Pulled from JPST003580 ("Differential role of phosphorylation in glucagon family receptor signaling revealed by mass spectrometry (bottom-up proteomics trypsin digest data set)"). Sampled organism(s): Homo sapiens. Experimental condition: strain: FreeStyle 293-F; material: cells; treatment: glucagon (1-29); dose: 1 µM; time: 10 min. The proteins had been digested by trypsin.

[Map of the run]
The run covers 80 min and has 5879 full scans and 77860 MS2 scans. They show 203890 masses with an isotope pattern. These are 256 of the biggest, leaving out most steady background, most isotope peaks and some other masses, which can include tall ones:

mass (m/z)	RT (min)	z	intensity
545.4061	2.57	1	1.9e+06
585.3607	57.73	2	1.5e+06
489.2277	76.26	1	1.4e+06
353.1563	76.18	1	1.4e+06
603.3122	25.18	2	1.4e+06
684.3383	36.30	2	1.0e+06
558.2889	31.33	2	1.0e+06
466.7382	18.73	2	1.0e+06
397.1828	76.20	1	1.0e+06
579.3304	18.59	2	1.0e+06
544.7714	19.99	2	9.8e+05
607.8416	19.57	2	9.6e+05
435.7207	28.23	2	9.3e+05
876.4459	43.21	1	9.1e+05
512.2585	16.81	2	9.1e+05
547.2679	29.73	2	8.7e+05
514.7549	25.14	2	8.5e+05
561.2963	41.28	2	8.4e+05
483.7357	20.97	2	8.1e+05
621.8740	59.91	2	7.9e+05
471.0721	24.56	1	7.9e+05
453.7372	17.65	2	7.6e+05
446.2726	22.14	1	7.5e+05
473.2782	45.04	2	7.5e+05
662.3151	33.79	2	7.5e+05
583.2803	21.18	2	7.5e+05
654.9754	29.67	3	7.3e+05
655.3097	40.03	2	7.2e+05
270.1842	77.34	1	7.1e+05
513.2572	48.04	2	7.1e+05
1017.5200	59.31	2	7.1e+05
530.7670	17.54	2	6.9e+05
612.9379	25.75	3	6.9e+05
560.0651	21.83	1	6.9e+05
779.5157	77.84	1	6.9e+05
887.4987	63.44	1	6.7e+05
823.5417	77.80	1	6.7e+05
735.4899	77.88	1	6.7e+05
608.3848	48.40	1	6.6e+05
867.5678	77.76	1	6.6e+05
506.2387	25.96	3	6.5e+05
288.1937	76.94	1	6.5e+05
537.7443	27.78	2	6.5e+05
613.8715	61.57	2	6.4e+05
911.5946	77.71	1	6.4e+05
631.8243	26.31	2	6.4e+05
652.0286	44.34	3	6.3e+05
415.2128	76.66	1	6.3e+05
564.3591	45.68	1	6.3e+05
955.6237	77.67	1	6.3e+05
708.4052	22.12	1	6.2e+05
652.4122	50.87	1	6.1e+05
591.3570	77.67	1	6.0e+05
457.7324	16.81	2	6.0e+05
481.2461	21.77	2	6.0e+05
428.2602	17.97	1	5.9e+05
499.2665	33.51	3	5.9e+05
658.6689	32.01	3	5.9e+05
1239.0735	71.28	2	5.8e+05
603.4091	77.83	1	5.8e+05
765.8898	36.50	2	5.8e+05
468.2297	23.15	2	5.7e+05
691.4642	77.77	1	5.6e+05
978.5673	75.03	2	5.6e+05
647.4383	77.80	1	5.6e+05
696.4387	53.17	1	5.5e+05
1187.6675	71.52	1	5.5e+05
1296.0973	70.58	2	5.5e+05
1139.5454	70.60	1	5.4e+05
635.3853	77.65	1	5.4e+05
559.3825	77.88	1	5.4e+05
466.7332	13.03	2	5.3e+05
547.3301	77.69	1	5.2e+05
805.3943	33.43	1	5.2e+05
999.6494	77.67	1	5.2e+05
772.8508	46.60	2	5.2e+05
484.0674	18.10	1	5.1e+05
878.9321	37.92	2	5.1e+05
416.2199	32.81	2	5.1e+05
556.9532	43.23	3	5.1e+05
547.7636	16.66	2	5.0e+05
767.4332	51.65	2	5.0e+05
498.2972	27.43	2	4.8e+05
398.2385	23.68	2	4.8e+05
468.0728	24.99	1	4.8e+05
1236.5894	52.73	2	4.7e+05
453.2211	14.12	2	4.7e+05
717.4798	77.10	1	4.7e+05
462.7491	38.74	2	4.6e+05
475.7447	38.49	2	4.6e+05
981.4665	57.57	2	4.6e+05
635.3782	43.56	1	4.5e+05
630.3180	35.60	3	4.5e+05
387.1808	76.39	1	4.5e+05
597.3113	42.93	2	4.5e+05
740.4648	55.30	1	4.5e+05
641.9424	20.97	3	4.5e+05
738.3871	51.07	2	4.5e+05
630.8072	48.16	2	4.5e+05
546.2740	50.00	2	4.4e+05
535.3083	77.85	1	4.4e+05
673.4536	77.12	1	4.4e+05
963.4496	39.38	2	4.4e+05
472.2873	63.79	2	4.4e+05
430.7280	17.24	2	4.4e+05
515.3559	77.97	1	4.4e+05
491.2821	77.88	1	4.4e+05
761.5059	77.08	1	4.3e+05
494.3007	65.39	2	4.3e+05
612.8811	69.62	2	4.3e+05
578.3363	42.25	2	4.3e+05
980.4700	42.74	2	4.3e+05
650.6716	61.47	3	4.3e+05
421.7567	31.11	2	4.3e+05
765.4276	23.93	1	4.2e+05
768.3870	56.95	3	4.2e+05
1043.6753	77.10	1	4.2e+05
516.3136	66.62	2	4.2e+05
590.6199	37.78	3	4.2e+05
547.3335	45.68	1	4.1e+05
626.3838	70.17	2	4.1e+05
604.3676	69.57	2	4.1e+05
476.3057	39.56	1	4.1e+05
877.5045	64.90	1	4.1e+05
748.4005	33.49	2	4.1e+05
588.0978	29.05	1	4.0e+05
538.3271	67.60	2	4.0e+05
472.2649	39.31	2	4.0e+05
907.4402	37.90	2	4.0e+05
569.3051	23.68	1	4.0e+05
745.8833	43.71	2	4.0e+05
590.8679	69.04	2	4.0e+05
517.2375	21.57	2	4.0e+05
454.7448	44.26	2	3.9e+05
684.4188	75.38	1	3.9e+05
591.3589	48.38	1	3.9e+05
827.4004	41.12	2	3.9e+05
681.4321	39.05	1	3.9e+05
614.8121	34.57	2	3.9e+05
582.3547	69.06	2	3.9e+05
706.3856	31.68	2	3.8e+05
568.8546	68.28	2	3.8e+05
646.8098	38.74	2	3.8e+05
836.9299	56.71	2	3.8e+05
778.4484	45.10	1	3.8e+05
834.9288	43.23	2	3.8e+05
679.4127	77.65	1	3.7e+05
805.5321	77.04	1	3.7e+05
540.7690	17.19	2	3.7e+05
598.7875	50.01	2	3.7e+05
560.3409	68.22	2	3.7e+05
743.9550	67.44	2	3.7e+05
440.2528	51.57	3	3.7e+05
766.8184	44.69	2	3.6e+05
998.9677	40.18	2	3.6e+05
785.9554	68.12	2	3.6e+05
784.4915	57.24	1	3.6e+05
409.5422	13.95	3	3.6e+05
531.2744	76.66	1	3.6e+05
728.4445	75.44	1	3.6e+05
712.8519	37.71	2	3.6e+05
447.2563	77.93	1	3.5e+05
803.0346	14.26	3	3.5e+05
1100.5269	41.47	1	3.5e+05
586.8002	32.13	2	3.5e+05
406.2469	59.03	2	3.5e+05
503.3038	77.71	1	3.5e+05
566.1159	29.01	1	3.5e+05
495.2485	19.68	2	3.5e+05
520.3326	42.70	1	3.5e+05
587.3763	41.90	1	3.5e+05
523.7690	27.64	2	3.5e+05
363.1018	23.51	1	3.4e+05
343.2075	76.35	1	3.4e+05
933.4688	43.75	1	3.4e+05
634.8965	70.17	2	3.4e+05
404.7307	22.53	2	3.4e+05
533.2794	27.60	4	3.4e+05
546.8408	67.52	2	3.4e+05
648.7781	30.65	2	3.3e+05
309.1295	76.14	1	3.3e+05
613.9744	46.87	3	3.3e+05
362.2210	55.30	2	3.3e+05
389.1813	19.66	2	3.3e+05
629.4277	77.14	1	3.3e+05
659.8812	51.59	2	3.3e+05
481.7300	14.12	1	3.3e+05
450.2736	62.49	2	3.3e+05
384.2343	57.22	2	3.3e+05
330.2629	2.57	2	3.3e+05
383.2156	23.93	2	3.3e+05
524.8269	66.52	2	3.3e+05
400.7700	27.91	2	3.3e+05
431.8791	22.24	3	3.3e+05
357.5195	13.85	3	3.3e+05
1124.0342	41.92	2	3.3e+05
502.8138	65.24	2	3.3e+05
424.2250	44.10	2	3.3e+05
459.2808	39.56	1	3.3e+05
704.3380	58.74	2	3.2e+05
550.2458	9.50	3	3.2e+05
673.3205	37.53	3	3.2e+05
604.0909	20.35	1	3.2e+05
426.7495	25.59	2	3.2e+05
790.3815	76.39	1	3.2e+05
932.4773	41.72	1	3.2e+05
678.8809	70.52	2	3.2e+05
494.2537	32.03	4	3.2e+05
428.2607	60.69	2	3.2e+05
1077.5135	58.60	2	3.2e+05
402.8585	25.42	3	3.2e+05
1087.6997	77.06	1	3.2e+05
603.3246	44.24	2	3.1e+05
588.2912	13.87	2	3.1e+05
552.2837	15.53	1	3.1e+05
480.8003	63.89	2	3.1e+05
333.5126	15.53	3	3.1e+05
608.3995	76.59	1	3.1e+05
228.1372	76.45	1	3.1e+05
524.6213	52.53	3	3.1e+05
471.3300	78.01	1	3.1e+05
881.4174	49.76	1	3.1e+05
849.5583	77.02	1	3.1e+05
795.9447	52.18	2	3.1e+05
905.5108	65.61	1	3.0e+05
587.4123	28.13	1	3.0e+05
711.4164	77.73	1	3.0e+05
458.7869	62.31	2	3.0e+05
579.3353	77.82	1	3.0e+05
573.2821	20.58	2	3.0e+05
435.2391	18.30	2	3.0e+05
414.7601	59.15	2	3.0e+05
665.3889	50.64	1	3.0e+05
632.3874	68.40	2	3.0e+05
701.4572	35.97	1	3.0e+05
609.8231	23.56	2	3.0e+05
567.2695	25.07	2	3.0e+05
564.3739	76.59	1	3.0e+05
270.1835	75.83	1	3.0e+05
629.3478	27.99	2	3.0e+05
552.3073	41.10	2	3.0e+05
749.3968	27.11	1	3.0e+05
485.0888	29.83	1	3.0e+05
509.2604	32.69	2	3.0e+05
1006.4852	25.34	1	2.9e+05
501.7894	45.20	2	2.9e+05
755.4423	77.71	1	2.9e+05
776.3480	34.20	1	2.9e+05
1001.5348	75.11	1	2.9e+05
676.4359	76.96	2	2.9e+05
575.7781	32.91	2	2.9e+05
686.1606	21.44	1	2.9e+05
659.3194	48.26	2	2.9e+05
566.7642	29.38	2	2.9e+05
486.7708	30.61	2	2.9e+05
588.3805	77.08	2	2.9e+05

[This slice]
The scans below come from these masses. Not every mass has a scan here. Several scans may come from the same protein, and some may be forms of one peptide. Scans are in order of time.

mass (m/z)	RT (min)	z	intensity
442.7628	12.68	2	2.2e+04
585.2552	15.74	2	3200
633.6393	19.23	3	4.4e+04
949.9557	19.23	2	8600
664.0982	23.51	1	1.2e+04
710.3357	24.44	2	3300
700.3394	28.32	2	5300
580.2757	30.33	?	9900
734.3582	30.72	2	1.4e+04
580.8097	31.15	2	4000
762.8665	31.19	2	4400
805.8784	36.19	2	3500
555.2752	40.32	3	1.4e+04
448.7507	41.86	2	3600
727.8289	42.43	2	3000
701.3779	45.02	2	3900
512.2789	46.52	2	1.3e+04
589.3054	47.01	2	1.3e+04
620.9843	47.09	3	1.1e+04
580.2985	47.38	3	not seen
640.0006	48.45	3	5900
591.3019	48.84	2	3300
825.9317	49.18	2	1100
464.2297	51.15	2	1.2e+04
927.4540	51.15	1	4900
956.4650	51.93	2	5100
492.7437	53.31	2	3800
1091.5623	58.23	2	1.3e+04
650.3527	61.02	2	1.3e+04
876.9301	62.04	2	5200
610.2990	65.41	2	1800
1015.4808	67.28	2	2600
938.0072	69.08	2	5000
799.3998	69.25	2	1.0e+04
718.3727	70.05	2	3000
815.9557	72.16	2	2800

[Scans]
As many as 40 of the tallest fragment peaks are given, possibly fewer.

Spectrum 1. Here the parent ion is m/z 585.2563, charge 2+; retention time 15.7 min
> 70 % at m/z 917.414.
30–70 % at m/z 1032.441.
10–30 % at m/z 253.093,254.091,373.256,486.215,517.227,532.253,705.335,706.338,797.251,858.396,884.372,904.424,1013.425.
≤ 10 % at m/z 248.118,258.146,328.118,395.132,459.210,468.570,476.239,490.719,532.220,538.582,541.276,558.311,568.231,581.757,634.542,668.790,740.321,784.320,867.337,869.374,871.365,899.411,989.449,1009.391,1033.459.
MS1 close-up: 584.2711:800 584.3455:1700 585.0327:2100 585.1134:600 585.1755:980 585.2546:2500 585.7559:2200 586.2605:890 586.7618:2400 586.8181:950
Peak assignments:
917.414 → y(8)
1032.441 → y(9)
253.093 → b(2)
705.335 → y(6)
373.256 → y(3)
797.251 → b(7)
899.411 → y(8)-H2O
459.210 → y(8)++
Candidate: HDPDC(cam)GDVVR
Match probability: 75%
Alternatives: none close

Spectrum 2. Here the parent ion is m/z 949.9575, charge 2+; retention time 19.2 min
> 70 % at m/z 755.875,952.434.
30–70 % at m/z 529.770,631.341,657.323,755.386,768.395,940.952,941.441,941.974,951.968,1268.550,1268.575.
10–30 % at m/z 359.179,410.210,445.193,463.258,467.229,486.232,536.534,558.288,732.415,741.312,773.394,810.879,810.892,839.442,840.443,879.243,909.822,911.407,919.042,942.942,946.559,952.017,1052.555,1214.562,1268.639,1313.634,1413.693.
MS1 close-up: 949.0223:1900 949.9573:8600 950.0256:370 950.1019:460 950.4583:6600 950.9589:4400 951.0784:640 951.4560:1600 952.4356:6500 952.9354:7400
Peak assignments:
755.386 → y(14)++
631.341 → y(6)
657.323 → y(12)++
940.952 → parent-H2O++
768.395 → y(7)
1268.575 → b(12)
941.441 → parent-NH3++
463.258 → y(4)
1052.555 → y(10)
839.442 → y(8)
810.892 → y(15)-NH3++
1313.634 → y(12)
Candidate: SSSQPVTC(cam)NVAHPATNTK
Match probability: 90%
Alternatives: none close

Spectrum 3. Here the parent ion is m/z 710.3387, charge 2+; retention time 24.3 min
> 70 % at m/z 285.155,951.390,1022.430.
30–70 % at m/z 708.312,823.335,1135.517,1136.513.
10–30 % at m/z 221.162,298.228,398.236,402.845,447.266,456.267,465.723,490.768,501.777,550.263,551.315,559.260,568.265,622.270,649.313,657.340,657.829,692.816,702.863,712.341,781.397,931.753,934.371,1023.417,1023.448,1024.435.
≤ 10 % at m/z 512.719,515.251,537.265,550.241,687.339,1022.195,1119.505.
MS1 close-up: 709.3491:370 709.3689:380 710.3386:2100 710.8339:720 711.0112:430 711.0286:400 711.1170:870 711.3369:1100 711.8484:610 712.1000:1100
Peak assignments:
285.155 → b(3)
1022.430 → y(9)
951.390 → y(8)
1136.513 → y(10) 13C
708.312 → y(6)
1135.517 → y(10)
823.335 → y(7)
568.265 → y(10)++
398.236 → b(4)
934.371 → y(8)-NH3
559.260 → y(10)-H2O++
781.397 → b(8)-H2O
550.241 → y(4)
Candidate: NGILAQDSAC(cam)SQR
Match probability: 99%
Alternatives: none close

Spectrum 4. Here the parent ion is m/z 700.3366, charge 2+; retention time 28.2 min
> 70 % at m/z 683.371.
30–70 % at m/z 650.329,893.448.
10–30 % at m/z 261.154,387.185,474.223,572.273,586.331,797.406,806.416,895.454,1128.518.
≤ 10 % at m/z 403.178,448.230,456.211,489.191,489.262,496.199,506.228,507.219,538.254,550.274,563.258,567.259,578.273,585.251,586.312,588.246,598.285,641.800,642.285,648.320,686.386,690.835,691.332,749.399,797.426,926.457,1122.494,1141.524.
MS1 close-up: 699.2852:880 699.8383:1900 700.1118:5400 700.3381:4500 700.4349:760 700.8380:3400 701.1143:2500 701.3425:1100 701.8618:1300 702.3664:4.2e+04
Peak assignments:
683.371 → y(6)
1128.518 → y(10)
797.406 → y(7)
261.154 → y(2)
387.185 → b(4)
474.223 → b(5)
926.457 → y(8)
456.211 → b(5)-H2O
691.332 → parent-H2O++
489.262 → y(4)
585.251 → b(6)-H2O
403.178 → internal SIDS
586.312 → y(5)
1122.494 → b(11)-NH3
Candidate: ASIDSENPPDLNK
Match probability: 99%
Alternatives: none close

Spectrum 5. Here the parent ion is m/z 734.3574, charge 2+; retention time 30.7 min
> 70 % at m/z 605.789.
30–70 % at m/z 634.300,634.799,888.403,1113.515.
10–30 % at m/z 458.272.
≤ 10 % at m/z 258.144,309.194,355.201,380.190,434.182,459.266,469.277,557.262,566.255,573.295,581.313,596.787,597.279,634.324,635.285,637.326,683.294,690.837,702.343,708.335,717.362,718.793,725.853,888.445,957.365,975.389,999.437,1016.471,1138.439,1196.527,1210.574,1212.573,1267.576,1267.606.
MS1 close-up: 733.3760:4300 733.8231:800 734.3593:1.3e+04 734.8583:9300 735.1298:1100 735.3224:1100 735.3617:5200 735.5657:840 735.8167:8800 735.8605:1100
Peak assignments:
605.789 → y(11)++
634.799 → y(12)++ 13C
634.300 → y(12)++
1113.515 → y(10)
888.403 → y(8)
458.272 → y(4)
1016.471 → y(9)
557.262 → y(10)++
725.853 → parent-NH3++
573.295 → y(5)
380.190 → internal GPPQ
702.343 → y(6)
597.279 → y(11)-NH3++
1267.606 → y(12)
1210.574 → y(11)
258.144 → b(3)
690.837 → y(13)++
637.326 → b(7)
596.787 → y(11)-H2O++
999.437 → y(9)-NH3
1196.527 → b(12)
355.201 → b(4)
Candidate: SLGPPQGEEDSVPR
Match probability: 99%
Alternatives: none close

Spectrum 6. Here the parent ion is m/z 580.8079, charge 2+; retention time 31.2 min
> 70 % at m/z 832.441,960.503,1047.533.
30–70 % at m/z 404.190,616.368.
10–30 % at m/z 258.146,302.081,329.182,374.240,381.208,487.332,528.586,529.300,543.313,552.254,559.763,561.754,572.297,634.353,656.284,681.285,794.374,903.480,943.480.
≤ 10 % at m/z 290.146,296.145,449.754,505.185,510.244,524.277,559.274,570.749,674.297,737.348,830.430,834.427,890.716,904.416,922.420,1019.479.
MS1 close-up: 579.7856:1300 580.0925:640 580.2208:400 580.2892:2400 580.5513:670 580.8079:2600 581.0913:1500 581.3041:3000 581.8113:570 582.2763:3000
Peak assignments:
1047.533 → y(10)
960.503 → y(9)
832.441 → y(7)
616.368 → y(5)
903.480 → y(8)
374.240 → y(3)
656.284 → b(7)-H2O
943.480 → y(9)-NH3
258.146 → b(3)
572.297 → parent-NH3++
329.182 → b(4)
524.277 → y(10)++
674.297 → b(7)
Candidate: LSGASEELLNK
Match probability: 99%
Alternatives: none close

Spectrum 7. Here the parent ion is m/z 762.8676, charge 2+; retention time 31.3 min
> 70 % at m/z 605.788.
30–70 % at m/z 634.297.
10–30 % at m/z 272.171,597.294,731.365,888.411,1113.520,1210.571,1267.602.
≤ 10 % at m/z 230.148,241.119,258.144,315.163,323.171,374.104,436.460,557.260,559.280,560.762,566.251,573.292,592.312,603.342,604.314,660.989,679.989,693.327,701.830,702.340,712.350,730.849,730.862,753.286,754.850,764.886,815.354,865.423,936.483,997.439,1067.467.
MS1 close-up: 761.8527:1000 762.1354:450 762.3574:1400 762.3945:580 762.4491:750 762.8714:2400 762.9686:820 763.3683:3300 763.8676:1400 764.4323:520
Against scan 5, this peptide measures about 57.02 Da heavier. Shared peaks include that scan's y(6), y(8), y(10), y(10)++, y(11), y(11)++, y(12) and y(12)++. Moved by the same mass: that scan's b(3) to 315.163.
Peak assignments:
605.788 → y(11)++
634.297 → y(12)++
1113.520 → y(10)
1267.602 → y(12)
888.411 → y(8)
1210.571 → y(11)
272.171 → y(2)
230.148 → a(2)
573.292 → y(5)
557.260 → y(10)++
323.171 → internal PPQ
315.163 → b(3)
1067.467 → b(10)
702.340 → y(6)
258.144 → b(2)
Candidate: (cam)-SLGPPQGEEDSVPR
Match probability: 65%
Alternatives: none close

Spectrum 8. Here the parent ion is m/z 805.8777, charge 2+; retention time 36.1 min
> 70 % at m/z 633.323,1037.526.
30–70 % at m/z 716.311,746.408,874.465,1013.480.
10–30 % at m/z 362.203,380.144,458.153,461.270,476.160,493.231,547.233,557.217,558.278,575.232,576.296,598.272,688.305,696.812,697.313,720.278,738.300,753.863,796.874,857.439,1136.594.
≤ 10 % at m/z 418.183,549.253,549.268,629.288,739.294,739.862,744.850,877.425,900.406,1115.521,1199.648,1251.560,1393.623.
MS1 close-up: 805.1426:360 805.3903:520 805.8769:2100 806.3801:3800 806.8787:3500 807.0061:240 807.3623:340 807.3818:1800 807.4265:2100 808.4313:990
Peak assignments:
1013.480 → b(9)
716.311 → b(6)
380.144 → internal TYD
493.231 → internal ITYD
697.313 → b(12)++ 13C
696.812 → b(12)++
688.305 → b(12)-NH3++
796.874 → parent-H2O++
598.272 → y(5)
629.288 → b(5)
549.253 → b(10)-NH3++
900.406 → b(8)
418.183 → b(3)
744.850 → b(13)-NH3++
877.425 → y(8)-H2O
Candidate: RM(ox)NPNSPSITYDIS
Match probability: 85%
Alternatives: none close

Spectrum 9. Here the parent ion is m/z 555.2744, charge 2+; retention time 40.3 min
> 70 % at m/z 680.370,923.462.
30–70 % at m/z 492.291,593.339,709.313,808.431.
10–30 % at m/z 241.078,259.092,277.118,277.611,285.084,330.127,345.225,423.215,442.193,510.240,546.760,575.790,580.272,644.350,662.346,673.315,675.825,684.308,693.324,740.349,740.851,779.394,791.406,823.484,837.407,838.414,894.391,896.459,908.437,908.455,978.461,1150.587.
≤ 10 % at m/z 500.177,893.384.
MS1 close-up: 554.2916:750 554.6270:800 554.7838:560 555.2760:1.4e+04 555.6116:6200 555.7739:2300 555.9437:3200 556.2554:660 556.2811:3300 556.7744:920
Peak assignments:
680.370 → y(6)
923.462 → y(8)
808.431 → y(7)
492.291 → y(4)
593.339 → y(5)
546.760 → parent-NH3++
345.225 → y(3)
791.406 → y(7)-NH3
500.177 → b(4)-NH3
Candidate: WDQSTFIGR
Match probability: 99%
Alternatives: none close

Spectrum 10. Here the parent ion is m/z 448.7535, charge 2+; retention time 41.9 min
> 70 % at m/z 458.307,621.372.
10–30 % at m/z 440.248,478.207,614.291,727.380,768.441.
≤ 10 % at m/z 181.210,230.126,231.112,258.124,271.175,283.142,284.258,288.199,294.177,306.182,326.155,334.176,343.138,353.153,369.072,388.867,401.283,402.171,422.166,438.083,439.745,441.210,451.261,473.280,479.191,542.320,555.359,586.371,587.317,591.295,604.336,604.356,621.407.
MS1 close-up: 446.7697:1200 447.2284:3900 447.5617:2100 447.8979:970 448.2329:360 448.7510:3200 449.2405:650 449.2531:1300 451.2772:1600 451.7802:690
Peak assignments:
458.307 → y(4)
621.372 → y(5)
768.441 → y(6)
440.248 → parent-NH3++
478.207 → b(4)-H2O
439.745 → parent-H2O++
258.124 → b(2)-H2O
288.199 → y(2)
401.283 → y(3)
422.166 → b(3)-NH3
334.176 → internal YGI
604.336 → y(5)-NH3
271.175 → y(2)-NH3
479.191 → b(4)-NH3
591.295 → b(5)-H2O
Candidate: QFYGIIR
Match probability: 99%
Alternatives: none close

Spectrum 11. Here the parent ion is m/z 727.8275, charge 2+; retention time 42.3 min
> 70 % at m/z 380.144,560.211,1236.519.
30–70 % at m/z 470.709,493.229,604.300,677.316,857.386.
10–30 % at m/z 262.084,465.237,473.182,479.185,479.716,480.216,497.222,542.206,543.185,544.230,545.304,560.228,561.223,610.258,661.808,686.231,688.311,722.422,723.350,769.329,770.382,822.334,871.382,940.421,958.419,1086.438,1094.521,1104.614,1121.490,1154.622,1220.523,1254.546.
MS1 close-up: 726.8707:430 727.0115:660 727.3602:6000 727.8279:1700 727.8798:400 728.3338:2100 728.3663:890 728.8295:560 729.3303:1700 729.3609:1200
Relative to scan 8, this peptide measures about 156.10 Da lighter. Shifted by that mass: scan 8's b(3) to 262.084 (b(2) here), b(5) to 473.182 (b(4) here), b(6) to 560.211 (b(5) here), b(9) to 857.386 (b(8) here).
Peak assignments:
1236.519 → b(11)
560.211 → b(5)
380.144 → internal TYD
677.316 → internal PSITYD
857.386 → b(8)
493.229 → internal ITYD
542.206 → b(5)-H2O
543.185 → b(5)-NH3
497.222 → y(4)
940.421 → b(9)-H2O
958.419 → b(9)
262.084 → b(2)
473.182 → b(4)
1121.490 → b(10)
Candidate: M(ox)NPNSPSITYDIS
Match probability: 99%
Alternatives: none close

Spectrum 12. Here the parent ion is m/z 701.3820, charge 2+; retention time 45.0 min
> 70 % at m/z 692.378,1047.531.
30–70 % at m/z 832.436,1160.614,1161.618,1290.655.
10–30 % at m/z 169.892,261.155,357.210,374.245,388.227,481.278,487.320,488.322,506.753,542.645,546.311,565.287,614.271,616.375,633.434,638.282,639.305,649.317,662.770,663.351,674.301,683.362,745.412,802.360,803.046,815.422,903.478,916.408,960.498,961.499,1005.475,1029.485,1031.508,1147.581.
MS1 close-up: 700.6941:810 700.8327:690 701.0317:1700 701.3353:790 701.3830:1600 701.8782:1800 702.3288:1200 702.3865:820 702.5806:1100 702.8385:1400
Against scan 6, the neutral mass is about 241.15 Da heavier. Recurring here: that scan's y(3), y(5), y(7), y(8), y(9) and y(10).
Peak assignments:
1047.531 → y(10)
692.378 → parent-H2O++
1161.618 → y(11) 13C
1160.614 → y(11)
832.436 → y(7)
616.375 → y(5)
261.155 → y(2)
903.478 → y(8)
357.210 → y(3)-NH3
745.412 → y(6)
481.278 → b(5)-H2O
961.499 → y(9) 13C
960.498 → y(9)
487.320 → y(4)
374.245 → y(3)
815.422 → y(7)-NH3
Candidate: QLLSGASEELLNK
Match probability: 99%
Alternatives: none close

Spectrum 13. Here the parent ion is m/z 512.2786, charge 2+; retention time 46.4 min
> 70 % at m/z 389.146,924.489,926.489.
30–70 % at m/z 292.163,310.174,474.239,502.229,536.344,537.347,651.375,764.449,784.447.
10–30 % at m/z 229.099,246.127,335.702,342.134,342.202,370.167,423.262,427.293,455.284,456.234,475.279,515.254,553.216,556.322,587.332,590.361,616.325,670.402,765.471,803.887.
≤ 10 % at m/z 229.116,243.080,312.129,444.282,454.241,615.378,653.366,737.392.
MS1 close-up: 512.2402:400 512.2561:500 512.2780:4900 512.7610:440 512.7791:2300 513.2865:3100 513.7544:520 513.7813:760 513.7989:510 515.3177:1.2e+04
Peak assignments:
924.489 → y(7)
389.146 → internal C(cam)LD
651.375 → y(5)
764.449 → y(6)
310.174 → y(2)
536.344 → y(4)
292.163 → y(2)-H2O
423.262 → y(3)
342.202 → internal LDI
455.284 → internal LDII
454.241 → y(7)-NH3++
Candidate: VC(cam)LDIIYK
Match probability: 99%
Alternatives: none close

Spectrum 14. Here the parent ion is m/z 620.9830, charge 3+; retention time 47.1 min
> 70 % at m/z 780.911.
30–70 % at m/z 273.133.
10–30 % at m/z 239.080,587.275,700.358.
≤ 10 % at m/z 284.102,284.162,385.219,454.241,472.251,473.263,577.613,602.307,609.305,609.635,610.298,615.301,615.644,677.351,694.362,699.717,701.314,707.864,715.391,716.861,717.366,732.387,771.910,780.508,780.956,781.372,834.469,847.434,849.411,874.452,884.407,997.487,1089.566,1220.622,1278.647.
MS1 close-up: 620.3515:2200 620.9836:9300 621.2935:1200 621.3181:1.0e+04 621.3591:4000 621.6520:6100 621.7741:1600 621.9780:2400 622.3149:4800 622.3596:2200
Peak assignments:
780.911 → y(13)++
273.133 → a(2)
587.275 → y(5)
700.358 → y(6)
472.251 → y(4)
602.307 → y(10)-NH3++
771.910 → y(13)-H2O++
454.241 → y(4)-H2O
1220.622 → y(10)
847.434 → y(7)
732.387 → y(12)++
284.102 → b(2)-NH3
385.219 → y(3)
615.301 → parent-NH3+++
884.407 → b(7)-NH3
849.411 → b(14)-NH3++
997.487 → b(8)-NH3
Candidate: NWPSRPYLFLDSTHK
Match probability: 99%
Alternatives: none close

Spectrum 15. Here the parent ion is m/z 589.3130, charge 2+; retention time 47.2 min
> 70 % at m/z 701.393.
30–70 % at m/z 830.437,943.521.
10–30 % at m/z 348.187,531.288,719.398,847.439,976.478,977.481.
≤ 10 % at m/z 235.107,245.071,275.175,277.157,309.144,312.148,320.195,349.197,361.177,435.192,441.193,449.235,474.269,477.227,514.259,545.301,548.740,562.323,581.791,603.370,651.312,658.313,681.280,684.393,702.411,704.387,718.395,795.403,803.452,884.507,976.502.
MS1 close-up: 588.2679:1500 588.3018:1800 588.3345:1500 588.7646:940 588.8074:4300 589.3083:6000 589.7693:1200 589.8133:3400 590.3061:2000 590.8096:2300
Peak assignments:
701.393 → y(7)
830.437 → y(8)
943.521 → y(9)
531.288 → y(5)
348.187 → b(3)
477.227 → b(4)
474.269 → y(4)
235.107 → b(2)
277.157 → internal YL
320.195 → a(3)
361.177 → y(3)
514.259 → y(5)-NH3
Candidate: AYLELGGLGER
Match probability: 99%
Alternatives: none close

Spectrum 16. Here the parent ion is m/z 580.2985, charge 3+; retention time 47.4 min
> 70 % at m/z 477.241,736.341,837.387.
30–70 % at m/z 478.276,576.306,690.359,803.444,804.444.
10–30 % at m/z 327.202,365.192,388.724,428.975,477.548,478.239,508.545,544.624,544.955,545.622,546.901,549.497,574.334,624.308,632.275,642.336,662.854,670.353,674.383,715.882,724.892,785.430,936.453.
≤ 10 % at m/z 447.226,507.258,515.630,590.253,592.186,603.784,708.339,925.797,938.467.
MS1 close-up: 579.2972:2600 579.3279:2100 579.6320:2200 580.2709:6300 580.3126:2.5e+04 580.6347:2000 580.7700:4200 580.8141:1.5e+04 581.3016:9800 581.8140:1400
Peak assignments:
837.387 → y(7)
477.241 → y(4)
736.341 → y(6)
576.306 → y(5)
478.276 → b(4)
690.359 → b(6)
803.444 → b(7)
936.453 → y(8)
365.192 → b(3)
785.430 → b(7)-H2O
Candidate: NHLLPDIVTC(cam)VQSSR
Match probability: 99%
Alternatives: none close

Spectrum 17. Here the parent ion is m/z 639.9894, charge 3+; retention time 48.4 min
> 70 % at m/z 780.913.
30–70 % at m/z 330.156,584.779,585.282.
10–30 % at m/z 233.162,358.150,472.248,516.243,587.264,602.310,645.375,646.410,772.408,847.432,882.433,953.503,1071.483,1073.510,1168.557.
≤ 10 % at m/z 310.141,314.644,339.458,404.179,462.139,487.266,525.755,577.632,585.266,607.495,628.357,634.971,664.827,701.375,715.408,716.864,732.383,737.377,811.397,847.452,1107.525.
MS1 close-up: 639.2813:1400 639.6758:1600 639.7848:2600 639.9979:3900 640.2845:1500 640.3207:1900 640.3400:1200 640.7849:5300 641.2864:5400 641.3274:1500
Peak assignments:
780.913 → y(13)++
330.156 → a(2)
772.408 → y(13)-NH3++
358.150 → b(2)
472.248 → y(4)
602.310 → y(10)-NH3++
847.432 → y(7)
732.383 → y(12)++
Candidate: (cam)-NWPSRPYLFLDSTHK
Match probability: 35%
Alternatives: none close

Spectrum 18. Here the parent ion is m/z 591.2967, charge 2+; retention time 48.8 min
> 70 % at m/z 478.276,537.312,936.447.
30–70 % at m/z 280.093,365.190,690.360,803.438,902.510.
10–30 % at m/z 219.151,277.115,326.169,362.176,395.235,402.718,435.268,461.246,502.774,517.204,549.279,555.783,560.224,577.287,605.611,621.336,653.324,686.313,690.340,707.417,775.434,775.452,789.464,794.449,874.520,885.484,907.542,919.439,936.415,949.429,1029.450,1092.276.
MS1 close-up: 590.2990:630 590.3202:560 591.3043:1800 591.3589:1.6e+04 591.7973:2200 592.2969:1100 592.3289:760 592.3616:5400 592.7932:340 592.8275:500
Against scan 16, the neutral mass is about 557.29 Da lighter. Recurring here: that scan's b(3), b(4), b(6) and b(7). Shifted by that mass: that scan's y(7) to 280.093 (y(2) here).
Peak assignments:
478.276 → b(4)
902.510 → b(8)
365.190 → b(3)
803.438 → b(7)
280.093 → y(2)
690.360 → b(6)
686.313 → y(6)-H2O
461.246 → b(4)-NH3
885.484 → b(8)-NH3
326.169 → internal LPD
Candidate: NHLLPDIVTC(cam)
Match probability: 90%
Alternatives: none close

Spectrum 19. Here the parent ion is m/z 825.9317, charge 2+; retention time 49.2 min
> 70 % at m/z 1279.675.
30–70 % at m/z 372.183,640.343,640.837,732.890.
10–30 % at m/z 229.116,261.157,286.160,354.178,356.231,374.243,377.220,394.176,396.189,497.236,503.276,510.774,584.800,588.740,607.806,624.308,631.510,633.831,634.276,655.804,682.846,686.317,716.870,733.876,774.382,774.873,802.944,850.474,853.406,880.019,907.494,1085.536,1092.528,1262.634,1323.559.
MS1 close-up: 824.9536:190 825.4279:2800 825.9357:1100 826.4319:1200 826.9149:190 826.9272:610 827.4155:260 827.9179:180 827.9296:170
Peak assignments:
1279.675 → y(11)
372.183 → b(4)
640.343 → y(11)++
732.890 → y(13)++
261.157 → y(2)
850.474 → y(7)
354.178 → b(4)-H2O
1262.634 → y(11)-NH3
907.494 → y(8)
374.243 → y(3)
356.231 → y(3)-H2O
503.276 → y(4)
Candidate: SVGQPFQGAYLEINK
Match probability: 99%
Alternatives: none close

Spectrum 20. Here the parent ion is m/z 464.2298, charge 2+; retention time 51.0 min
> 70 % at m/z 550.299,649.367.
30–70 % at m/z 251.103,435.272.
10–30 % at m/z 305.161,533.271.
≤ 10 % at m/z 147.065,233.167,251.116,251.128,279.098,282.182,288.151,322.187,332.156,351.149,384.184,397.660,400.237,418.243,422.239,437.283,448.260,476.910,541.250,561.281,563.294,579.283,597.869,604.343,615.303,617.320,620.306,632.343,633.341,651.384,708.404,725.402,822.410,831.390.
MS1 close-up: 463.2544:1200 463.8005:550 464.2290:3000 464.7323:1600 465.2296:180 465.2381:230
Peak assignments:
649.367 → y(5)
550.299 → y(4)
435.272 → y(3)
251.103 → a(2)
533.271 → y(4)-NH3
305.161 → y(2)-NH3
418.243 → y(3)-NH3
279.098 → b(2)
322.187 → y(2)
632.343 → y(5)-NH3
Candidate: DYVDLFR
Match probability: 95%
Alternatives: none close

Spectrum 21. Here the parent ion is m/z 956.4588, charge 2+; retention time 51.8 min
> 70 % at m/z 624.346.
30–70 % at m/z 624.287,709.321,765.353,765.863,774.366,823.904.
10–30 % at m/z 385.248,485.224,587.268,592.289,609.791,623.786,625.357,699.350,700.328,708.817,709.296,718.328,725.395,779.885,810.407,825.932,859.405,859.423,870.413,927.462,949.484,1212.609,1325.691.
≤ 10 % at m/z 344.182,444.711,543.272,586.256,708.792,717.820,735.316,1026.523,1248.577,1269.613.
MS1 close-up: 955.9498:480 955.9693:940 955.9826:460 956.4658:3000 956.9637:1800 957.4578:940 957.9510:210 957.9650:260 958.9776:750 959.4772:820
Peak assignments:
624.346 → y(6)
1325.691 → y(12)
927.462 → y(9)
1212.609 → y(11)
699.350 → b(6)
725.395 → y(7)
1026.523 → y(10)
586.256 → b(5)
1269.613 → b(11)-H2O
Candidate: TC(cam)PVQLWVDSTPPPGTR selected as M+1
Match probability: 45%
Alternatives: TC(cam)PVQ(deam)LWVDSTPPPGTR [40%]
The 1 Da shift has two readings: isotope or deamidation.

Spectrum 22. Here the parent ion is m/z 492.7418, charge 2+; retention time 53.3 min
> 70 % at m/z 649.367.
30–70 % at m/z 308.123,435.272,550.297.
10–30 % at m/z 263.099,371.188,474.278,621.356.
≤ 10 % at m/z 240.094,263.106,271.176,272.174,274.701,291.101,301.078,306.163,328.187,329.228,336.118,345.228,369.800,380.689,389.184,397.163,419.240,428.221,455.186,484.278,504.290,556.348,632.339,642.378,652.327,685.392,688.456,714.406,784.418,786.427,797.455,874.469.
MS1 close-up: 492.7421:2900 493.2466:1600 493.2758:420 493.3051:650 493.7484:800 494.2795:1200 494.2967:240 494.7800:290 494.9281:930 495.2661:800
Peak assignments:
649.367 → y(5)
550.297 → y(4)
308.123 → a(2)
435.272 → y(3)
336.118 → b(2)
328.187 → internal VDL
632.339 → y(5)-NH3
Candidate: (cam)-DYVDLFR
Match probability: 30%
Alternatives: none close

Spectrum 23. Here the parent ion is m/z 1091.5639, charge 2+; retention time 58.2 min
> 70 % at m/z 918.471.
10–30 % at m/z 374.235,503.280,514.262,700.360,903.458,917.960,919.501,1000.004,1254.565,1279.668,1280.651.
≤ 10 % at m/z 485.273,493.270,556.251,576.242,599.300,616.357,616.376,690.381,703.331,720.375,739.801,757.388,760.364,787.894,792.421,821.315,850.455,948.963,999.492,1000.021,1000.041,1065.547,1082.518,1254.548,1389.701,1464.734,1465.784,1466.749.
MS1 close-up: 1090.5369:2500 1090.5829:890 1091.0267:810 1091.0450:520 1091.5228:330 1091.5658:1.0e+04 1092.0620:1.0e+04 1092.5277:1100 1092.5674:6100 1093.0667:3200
Against scan 19, the neutral mass is about 531.26 Da heavier. Shared peaks include that scan's y(3), y(4), y(7) and y(11). Shifted by that mass: that scan's b(4) to 903.458 (b(9) here).
Peak assignments:
700.360 → b(7)-H2O
903.458 → b(9)
917.960 → y(17)++
1279.668 → y(11)
503.280 → y(4)
374.235 → y(3)
514.262 → b(5)-H2O
616.376 → y(5)
1464.734 → y(13)
999.492 → y(18)++
757.388 → b(8)-H2O
850.455 → y(7)
485.273 → y(4)-H2O
1389.701 → y(12)-H2O
Candidate: ALYPSSVGQPFQGAYLEINK
Match probability: 90%
Alternatives: none close

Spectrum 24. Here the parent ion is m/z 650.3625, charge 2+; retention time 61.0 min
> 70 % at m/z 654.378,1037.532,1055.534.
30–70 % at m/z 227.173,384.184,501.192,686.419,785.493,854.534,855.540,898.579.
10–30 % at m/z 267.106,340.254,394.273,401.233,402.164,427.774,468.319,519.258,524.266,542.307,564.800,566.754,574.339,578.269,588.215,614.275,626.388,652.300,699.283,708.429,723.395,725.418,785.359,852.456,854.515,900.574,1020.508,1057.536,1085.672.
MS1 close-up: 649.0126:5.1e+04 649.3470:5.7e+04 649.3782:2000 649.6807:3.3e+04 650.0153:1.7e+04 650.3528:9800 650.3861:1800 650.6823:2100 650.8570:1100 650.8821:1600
Peak assignments:
1055.534 → b(10)
1037.532 → b(10)-H2O
654.378 → b(6)
227.173 → b(2)
340.254 → b(3)
626.388 → a(6)
468.319 → b(4)
725.418 → b(7)
Candidate: LLLQGEADQSLL
Match probability: 99%
Alternatives: none close

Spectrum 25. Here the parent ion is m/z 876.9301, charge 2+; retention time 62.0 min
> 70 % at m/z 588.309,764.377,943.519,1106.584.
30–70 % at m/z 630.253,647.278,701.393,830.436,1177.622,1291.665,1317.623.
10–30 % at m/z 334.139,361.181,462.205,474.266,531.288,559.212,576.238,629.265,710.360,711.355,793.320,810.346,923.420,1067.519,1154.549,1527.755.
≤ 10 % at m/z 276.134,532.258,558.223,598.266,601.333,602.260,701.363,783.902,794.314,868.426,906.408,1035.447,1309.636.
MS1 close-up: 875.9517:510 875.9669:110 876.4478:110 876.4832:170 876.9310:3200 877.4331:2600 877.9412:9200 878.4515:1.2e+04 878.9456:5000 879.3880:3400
Compared with scan 15, this peptide measures about 575.23 Da heavier. The peaks in common include scan 15's y(3), y(4), y(5), y(7), y(8) and y(9). Moved by the same mass: that scan's b(2) to 810.346 (b(7) here), b(3) to 923.420 (b(8) here).
Peak assignments:
588.309 → y(6)
1106.584 → y(10)
943.519 → y(9)
830.436 → y(8)
647.278 → b(6)
701.393 → y(7)
630.253 → b(6)-NH3
1291.665 → y(12)
1177.622 → y(11)
559.212 → b(5)-NH3
361.181 → y(3)
531.288 → y(5)
810.346 → b(7)
474.266 → y(4)
923.420 → b(8)
576.238 → b(5)
710.360 → y(13)++
793.320 → b(7)-NH3
334.139 → b(3)
629.265 → b(6)-H2O
783.902 → y(14)++
276.134 → internal FQ
1035.447 → b(9)-NH3
558.223 → b(5)-H2O
701.363 → y(13)-H2O++
906.408 → b(8)-NH3
868.426 → parent-NH3++
Candidate: DAFQNAYLELGGLGER
Match probability: 99%
Alternatives: none close

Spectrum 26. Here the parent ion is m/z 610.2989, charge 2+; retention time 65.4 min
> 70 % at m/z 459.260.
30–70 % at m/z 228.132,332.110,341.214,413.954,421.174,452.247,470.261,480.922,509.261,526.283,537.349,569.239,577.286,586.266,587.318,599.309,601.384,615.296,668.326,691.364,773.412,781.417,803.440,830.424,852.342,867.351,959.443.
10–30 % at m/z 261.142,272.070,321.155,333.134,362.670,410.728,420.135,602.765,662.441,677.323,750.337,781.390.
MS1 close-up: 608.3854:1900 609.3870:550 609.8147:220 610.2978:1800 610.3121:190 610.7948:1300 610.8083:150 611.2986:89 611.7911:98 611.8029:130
Peak assignments:
781.417 → b(7)-H2O
668.326 → b(6)-H2O
228.132 → b(2)
421.174 → y(3)
599.309 → b(5)
470.261 → b(4)
341.214 → b(3)
959.443 → b(8)
452.247 → b(4)-H2O
750.337 → y(6)
261.142 → y(2)
Candidate: NILEESLC(cam)EL
Match probability: 99%
Alternatives: none close

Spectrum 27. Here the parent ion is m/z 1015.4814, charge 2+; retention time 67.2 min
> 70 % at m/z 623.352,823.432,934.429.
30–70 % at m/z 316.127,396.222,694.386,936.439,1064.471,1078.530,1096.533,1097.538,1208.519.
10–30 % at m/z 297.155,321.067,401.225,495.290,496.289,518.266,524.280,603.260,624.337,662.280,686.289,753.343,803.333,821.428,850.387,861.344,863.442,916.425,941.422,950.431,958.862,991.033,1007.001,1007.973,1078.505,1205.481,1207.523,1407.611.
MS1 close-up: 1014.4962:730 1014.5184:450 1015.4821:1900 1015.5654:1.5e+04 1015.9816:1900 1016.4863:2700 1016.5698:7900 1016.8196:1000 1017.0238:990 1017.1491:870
Peak assignments:
823.432 → b(8)
623.352 → b(6)
934.429 → y(8)
1097.538 → b(11) 13C
1096.533 → b(11)
694.386 → b(7)
396.222 → b(4)
316.127 → internal WE
524.280 → b(5)
624.337 → internal PVQVAE
518.266 → y(4)
603.260 → internal PDGFW
496.289 → a(5)
297.155 → b(3)
495.290 → internal PVQVA
916.425 → y(8)-H2O
1207.523 → y(11)
1078.505 → b(11)-H2O
1407.611 → y(13)
Candidate: AQPVQVAEGSEPDGFWEAL
Match probability: 90%
Alternatives: none close

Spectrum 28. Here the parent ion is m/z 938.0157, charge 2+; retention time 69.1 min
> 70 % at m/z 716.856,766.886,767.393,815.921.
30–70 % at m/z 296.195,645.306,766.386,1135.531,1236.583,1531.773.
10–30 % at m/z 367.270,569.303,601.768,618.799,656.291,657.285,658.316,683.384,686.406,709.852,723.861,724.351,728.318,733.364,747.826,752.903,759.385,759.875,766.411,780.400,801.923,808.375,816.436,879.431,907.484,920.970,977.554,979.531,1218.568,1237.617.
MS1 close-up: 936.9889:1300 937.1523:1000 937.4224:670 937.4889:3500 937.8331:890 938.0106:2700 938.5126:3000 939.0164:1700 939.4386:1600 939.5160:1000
Peak assignments:
767.393 → b(13)++ 13C2
716.856 → b(12)++
766.886 → b(13)++ 13C
815.921 → b(14)++
1236.583 → b(10)
766.386 → b(13)++
296.195 → internal PVV
1135.531 → b(9)
1531.773 → b(13)
658.316 → b(11)-H2O++
724.351 → b(6)
618.799 → b(10)++
780.400 → y(13)-H2O++
1218.568 → b(10)-H2O
Candidate: LALC(cam)EHPQWTPVVVIL
Match probability: 80%
Alternatives: none close

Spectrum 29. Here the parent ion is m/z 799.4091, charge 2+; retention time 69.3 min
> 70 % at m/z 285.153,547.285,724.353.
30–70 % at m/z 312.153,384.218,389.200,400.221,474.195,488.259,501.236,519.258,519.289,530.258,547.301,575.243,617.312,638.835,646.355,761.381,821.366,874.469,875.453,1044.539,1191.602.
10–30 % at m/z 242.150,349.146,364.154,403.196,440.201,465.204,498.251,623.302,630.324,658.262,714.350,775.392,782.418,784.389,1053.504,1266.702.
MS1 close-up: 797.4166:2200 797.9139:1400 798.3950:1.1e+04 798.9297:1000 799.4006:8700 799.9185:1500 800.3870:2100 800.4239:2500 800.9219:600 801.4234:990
Peak assignments:
547.285 → b(5)
285.153 → b(3)
724.353 → y(6)
761.381 → b(7)
874.469 → b(8)
1191.602 → b(11)-H2O
1044.539 → b(10)-H2O
519.289 → a(5)
646.355 → b(6)
530.258 → b(5)-NH3
389.200 → y(3)
623.302 → y(5)
242.150 → y(2)-H2O
Candidate: VGQYVVDLTSFEQL
Match probability: 99%
Alternatives: none close

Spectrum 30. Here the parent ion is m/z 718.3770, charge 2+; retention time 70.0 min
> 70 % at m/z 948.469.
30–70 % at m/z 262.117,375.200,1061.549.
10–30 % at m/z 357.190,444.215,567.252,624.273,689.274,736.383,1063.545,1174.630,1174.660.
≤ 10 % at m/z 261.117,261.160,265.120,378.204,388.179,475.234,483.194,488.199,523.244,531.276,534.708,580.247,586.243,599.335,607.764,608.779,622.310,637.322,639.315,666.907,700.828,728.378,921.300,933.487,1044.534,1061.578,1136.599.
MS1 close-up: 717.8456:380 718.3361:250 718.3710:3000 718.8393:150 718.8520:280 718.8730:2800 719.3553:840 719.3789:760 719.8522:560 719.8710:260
Peak assignments:
948.469 → y(8)
1061.549 → y(9)
375.200 → b(3)
262.117 → b(2)
1174.630 → y(10)
357.190 → b(3)-H2O
689.274 → internal PDVFDD
736.383 → y(6)
637.322 → y(5)
531.276 → y(9)++
261.160 → internal FL
Candidate: NFLLPDVFDDLK
Match probability: 99%
Alternatives: none close

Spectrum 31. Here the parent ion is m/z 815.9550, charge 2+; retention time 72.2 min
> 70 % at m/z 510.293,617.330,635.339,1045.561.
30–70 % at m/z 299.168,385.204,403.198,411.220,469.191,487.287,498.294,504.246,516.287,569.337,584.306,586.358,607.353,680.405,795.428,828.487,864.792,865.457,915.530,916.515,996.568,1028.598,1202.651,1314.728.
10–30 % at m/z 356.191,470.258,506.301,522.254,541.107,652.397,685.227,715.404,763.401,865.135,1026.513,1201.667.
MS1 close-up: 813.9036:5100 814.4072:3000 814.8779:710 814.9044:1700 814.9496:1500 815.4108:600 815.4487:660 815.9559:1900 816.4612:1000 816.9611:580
Peak assignments:
617.330 → b(6)-H2O
510.293 → internal PLAEV
635.339 → b(6)
1045.561 → b(10)
586.358 → y(6)
996.568 → y(10)
516.287 → b(5)-H2O
569.337 → y(6)-NH3
916.515 → b(9)
1314.728 → b(13)
487.287 → y(5)
356.191 → internal GLNA
470.258 → y(5)-NH3
715.404 → y(7)
1201.667 → b(12)
Candidate: LGLSYTPLAEVGLNAL
Match probability: 90%
Alternatives: none close

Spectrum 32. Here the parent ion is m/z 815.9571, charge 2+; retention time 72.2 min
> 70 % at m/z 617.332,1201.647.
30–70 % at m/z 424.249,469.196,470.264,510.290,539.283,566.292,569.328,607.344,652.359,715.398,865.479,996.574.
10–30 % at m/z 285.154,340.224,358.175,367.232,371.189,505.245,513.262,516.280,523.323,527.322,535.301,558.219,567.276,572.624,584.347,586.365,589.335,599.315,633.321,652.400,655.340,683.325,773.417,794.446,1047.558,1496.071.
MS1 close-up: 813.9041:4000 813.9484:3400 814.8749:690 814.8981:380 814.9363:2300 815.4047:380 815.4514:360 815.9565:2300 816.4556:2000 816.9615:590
The same precursor as scan 31 and at about the same time. Shared peaks include that scan's b(12), y(6), y(7) and y(10).
Peak assignments:
617.332 → b(6)-H2O
1201.647 → b(12)
510.290 → internal PLAEV
996.574 → y(10)
470.264 → y(5)-NH3
569.328 → y(6)-NH3
715.398 → y(7)
285.154 → internal GLN
586.365 → y(6)
516.280 → b(5)-H2O
Candidate: LGLSYTPLAEVGLNAL
Match probability: 90%
Alternatives: none close

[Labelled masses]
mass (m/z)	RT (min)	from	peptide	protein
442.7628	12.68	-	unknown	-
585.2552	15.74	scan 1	HDPDC(cam)GDVVR (uncertain)	TAMM41, if the peptide is right
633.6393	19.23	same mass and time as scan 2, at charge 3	SSSQPVTC(cam)NVAHPATNTK	-
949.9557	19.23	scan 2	SSSQPVTC(cam)NVAHPATNTK	-
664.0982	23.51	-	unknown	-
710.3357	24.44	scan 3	NGILAQDSAC(cam)SQR	PRKDC
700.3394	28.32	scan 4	ASIDSENPPDLNK	PRKDC
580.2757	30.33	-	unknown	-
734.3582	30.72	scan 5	SLGPPQGEEDSVPR	PRKDC
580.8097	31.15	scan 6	LSGASEELLNK	MYO1B
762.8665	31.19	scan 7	(cam)-SLGPPQGEEDSVPR (uncertain)	PRKDC, if the peptide is right
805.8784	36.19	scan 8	RM(ox)NPNSPSITYDIS	ERH
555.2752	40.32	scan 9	WDQSTFIGR	SFXN1 (or a close relative)
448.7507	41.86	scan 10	QFYGIIR	PRKDC
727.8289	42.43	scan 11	M(ox)NPNSPSITYDIS	ERH
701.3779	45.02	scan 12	QLLSGASEELLNK	MYO1B
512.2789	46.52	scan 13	VC(cam)LDIIYK	PRKDC
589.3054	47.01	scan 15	AYLELGGLGER	ATP1A1 (or a close relative)
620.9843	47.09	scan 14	NWPSRPYLFLDSTHK	MYO1B
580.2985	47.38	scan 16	NHLLPDIVTC(cam)VQSSR	NTPCR
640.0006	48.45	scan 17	(cam)-NWPSRPYLFLDSTHK (only a guess)	MYO1B, if the peptide is right
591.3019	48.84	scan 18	NHLLPDIVTC(cam)	NTPCR
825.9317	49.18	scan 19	SVGQPFQGAYLEINK	MYO1B
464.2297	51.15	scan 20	DYVDLFR	PRKDC
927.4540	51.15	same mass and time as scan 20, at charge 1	DYVDLFR	PRKDC
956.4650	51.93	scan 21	TC(cam)PVQLWVDSTPPPGTR selected as M+1 (uncertain)	TP53
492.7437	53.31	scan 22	(cam)-DYVDLFR (only a guess)	PRKDC, if the peptide is right
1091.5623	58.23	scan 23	ALYPSSVGQPFQGAYLEINK	MYO1B
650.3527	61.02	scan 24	LLLQGEADQSLL	PRKDC
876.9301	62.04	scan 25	DAFQNAYLELGGLGER	ATP1A1
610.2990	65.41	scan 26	NILEESLC(cam)EL	PRKDC
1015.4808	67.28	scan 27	AQPVQVAEGSEPDGFWEAL	GSN
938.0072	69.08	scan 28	LALC(cam)EHPQWTPVVVIL (uncertain)	NUP205, if the peptide is right
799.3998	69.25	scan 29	VGQYVVDLTSFEQL	NTPCR
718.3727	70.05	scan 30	NFLLPDVFDDLK	HELLS
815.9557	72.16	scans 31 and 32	LGLSYTPLAEVGLNAL	PRKDC

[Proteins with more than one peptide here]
- Scans 3, 4, 5, 10, 13, 20, 24, 26, 31 and 32: 9 peptides of DNA-dependent protein kinase catalytic subunit (PRKDC, P78527). These scans cover residues 344-350, 526-532, 758-773, 2107-2120, 2335-2344, 2434-2441, 3017-3029, 3051-3062 and 3772-3784 of its 4128 residues. Scans 7 and 22 may belong here too.
- Scans 6, 12, 14, 19 and 23: 5 peptides of Unconventional myosin-Ib (MYO1B, O43795). These scans cover residues 210-222, 898-912 and 953-972 of its 1136 residues. Scan 17 may belong here too.
- Scans 8 and 11: 2 peptides of Enhancer of rudimentary homolog (ERH, P84090). These scans cover residues 42-55 of its 104 residues.
- Scans 15 and 25: 2 peptides of Sodium/potassium-transporting ATPase subunit alpha-1 (ATP1A1, P05023). These scans cover residues 536-551 of its 1023 residues. 1 of the peptides could also come from a close relative.
- Scans 16, 18 and 29: 3 peptides of Cancer-related nucleoside-triphosphatase (NTPCR, Q9BSD7). These scans cover residues 78-91 and 175-189 of its 190 residues.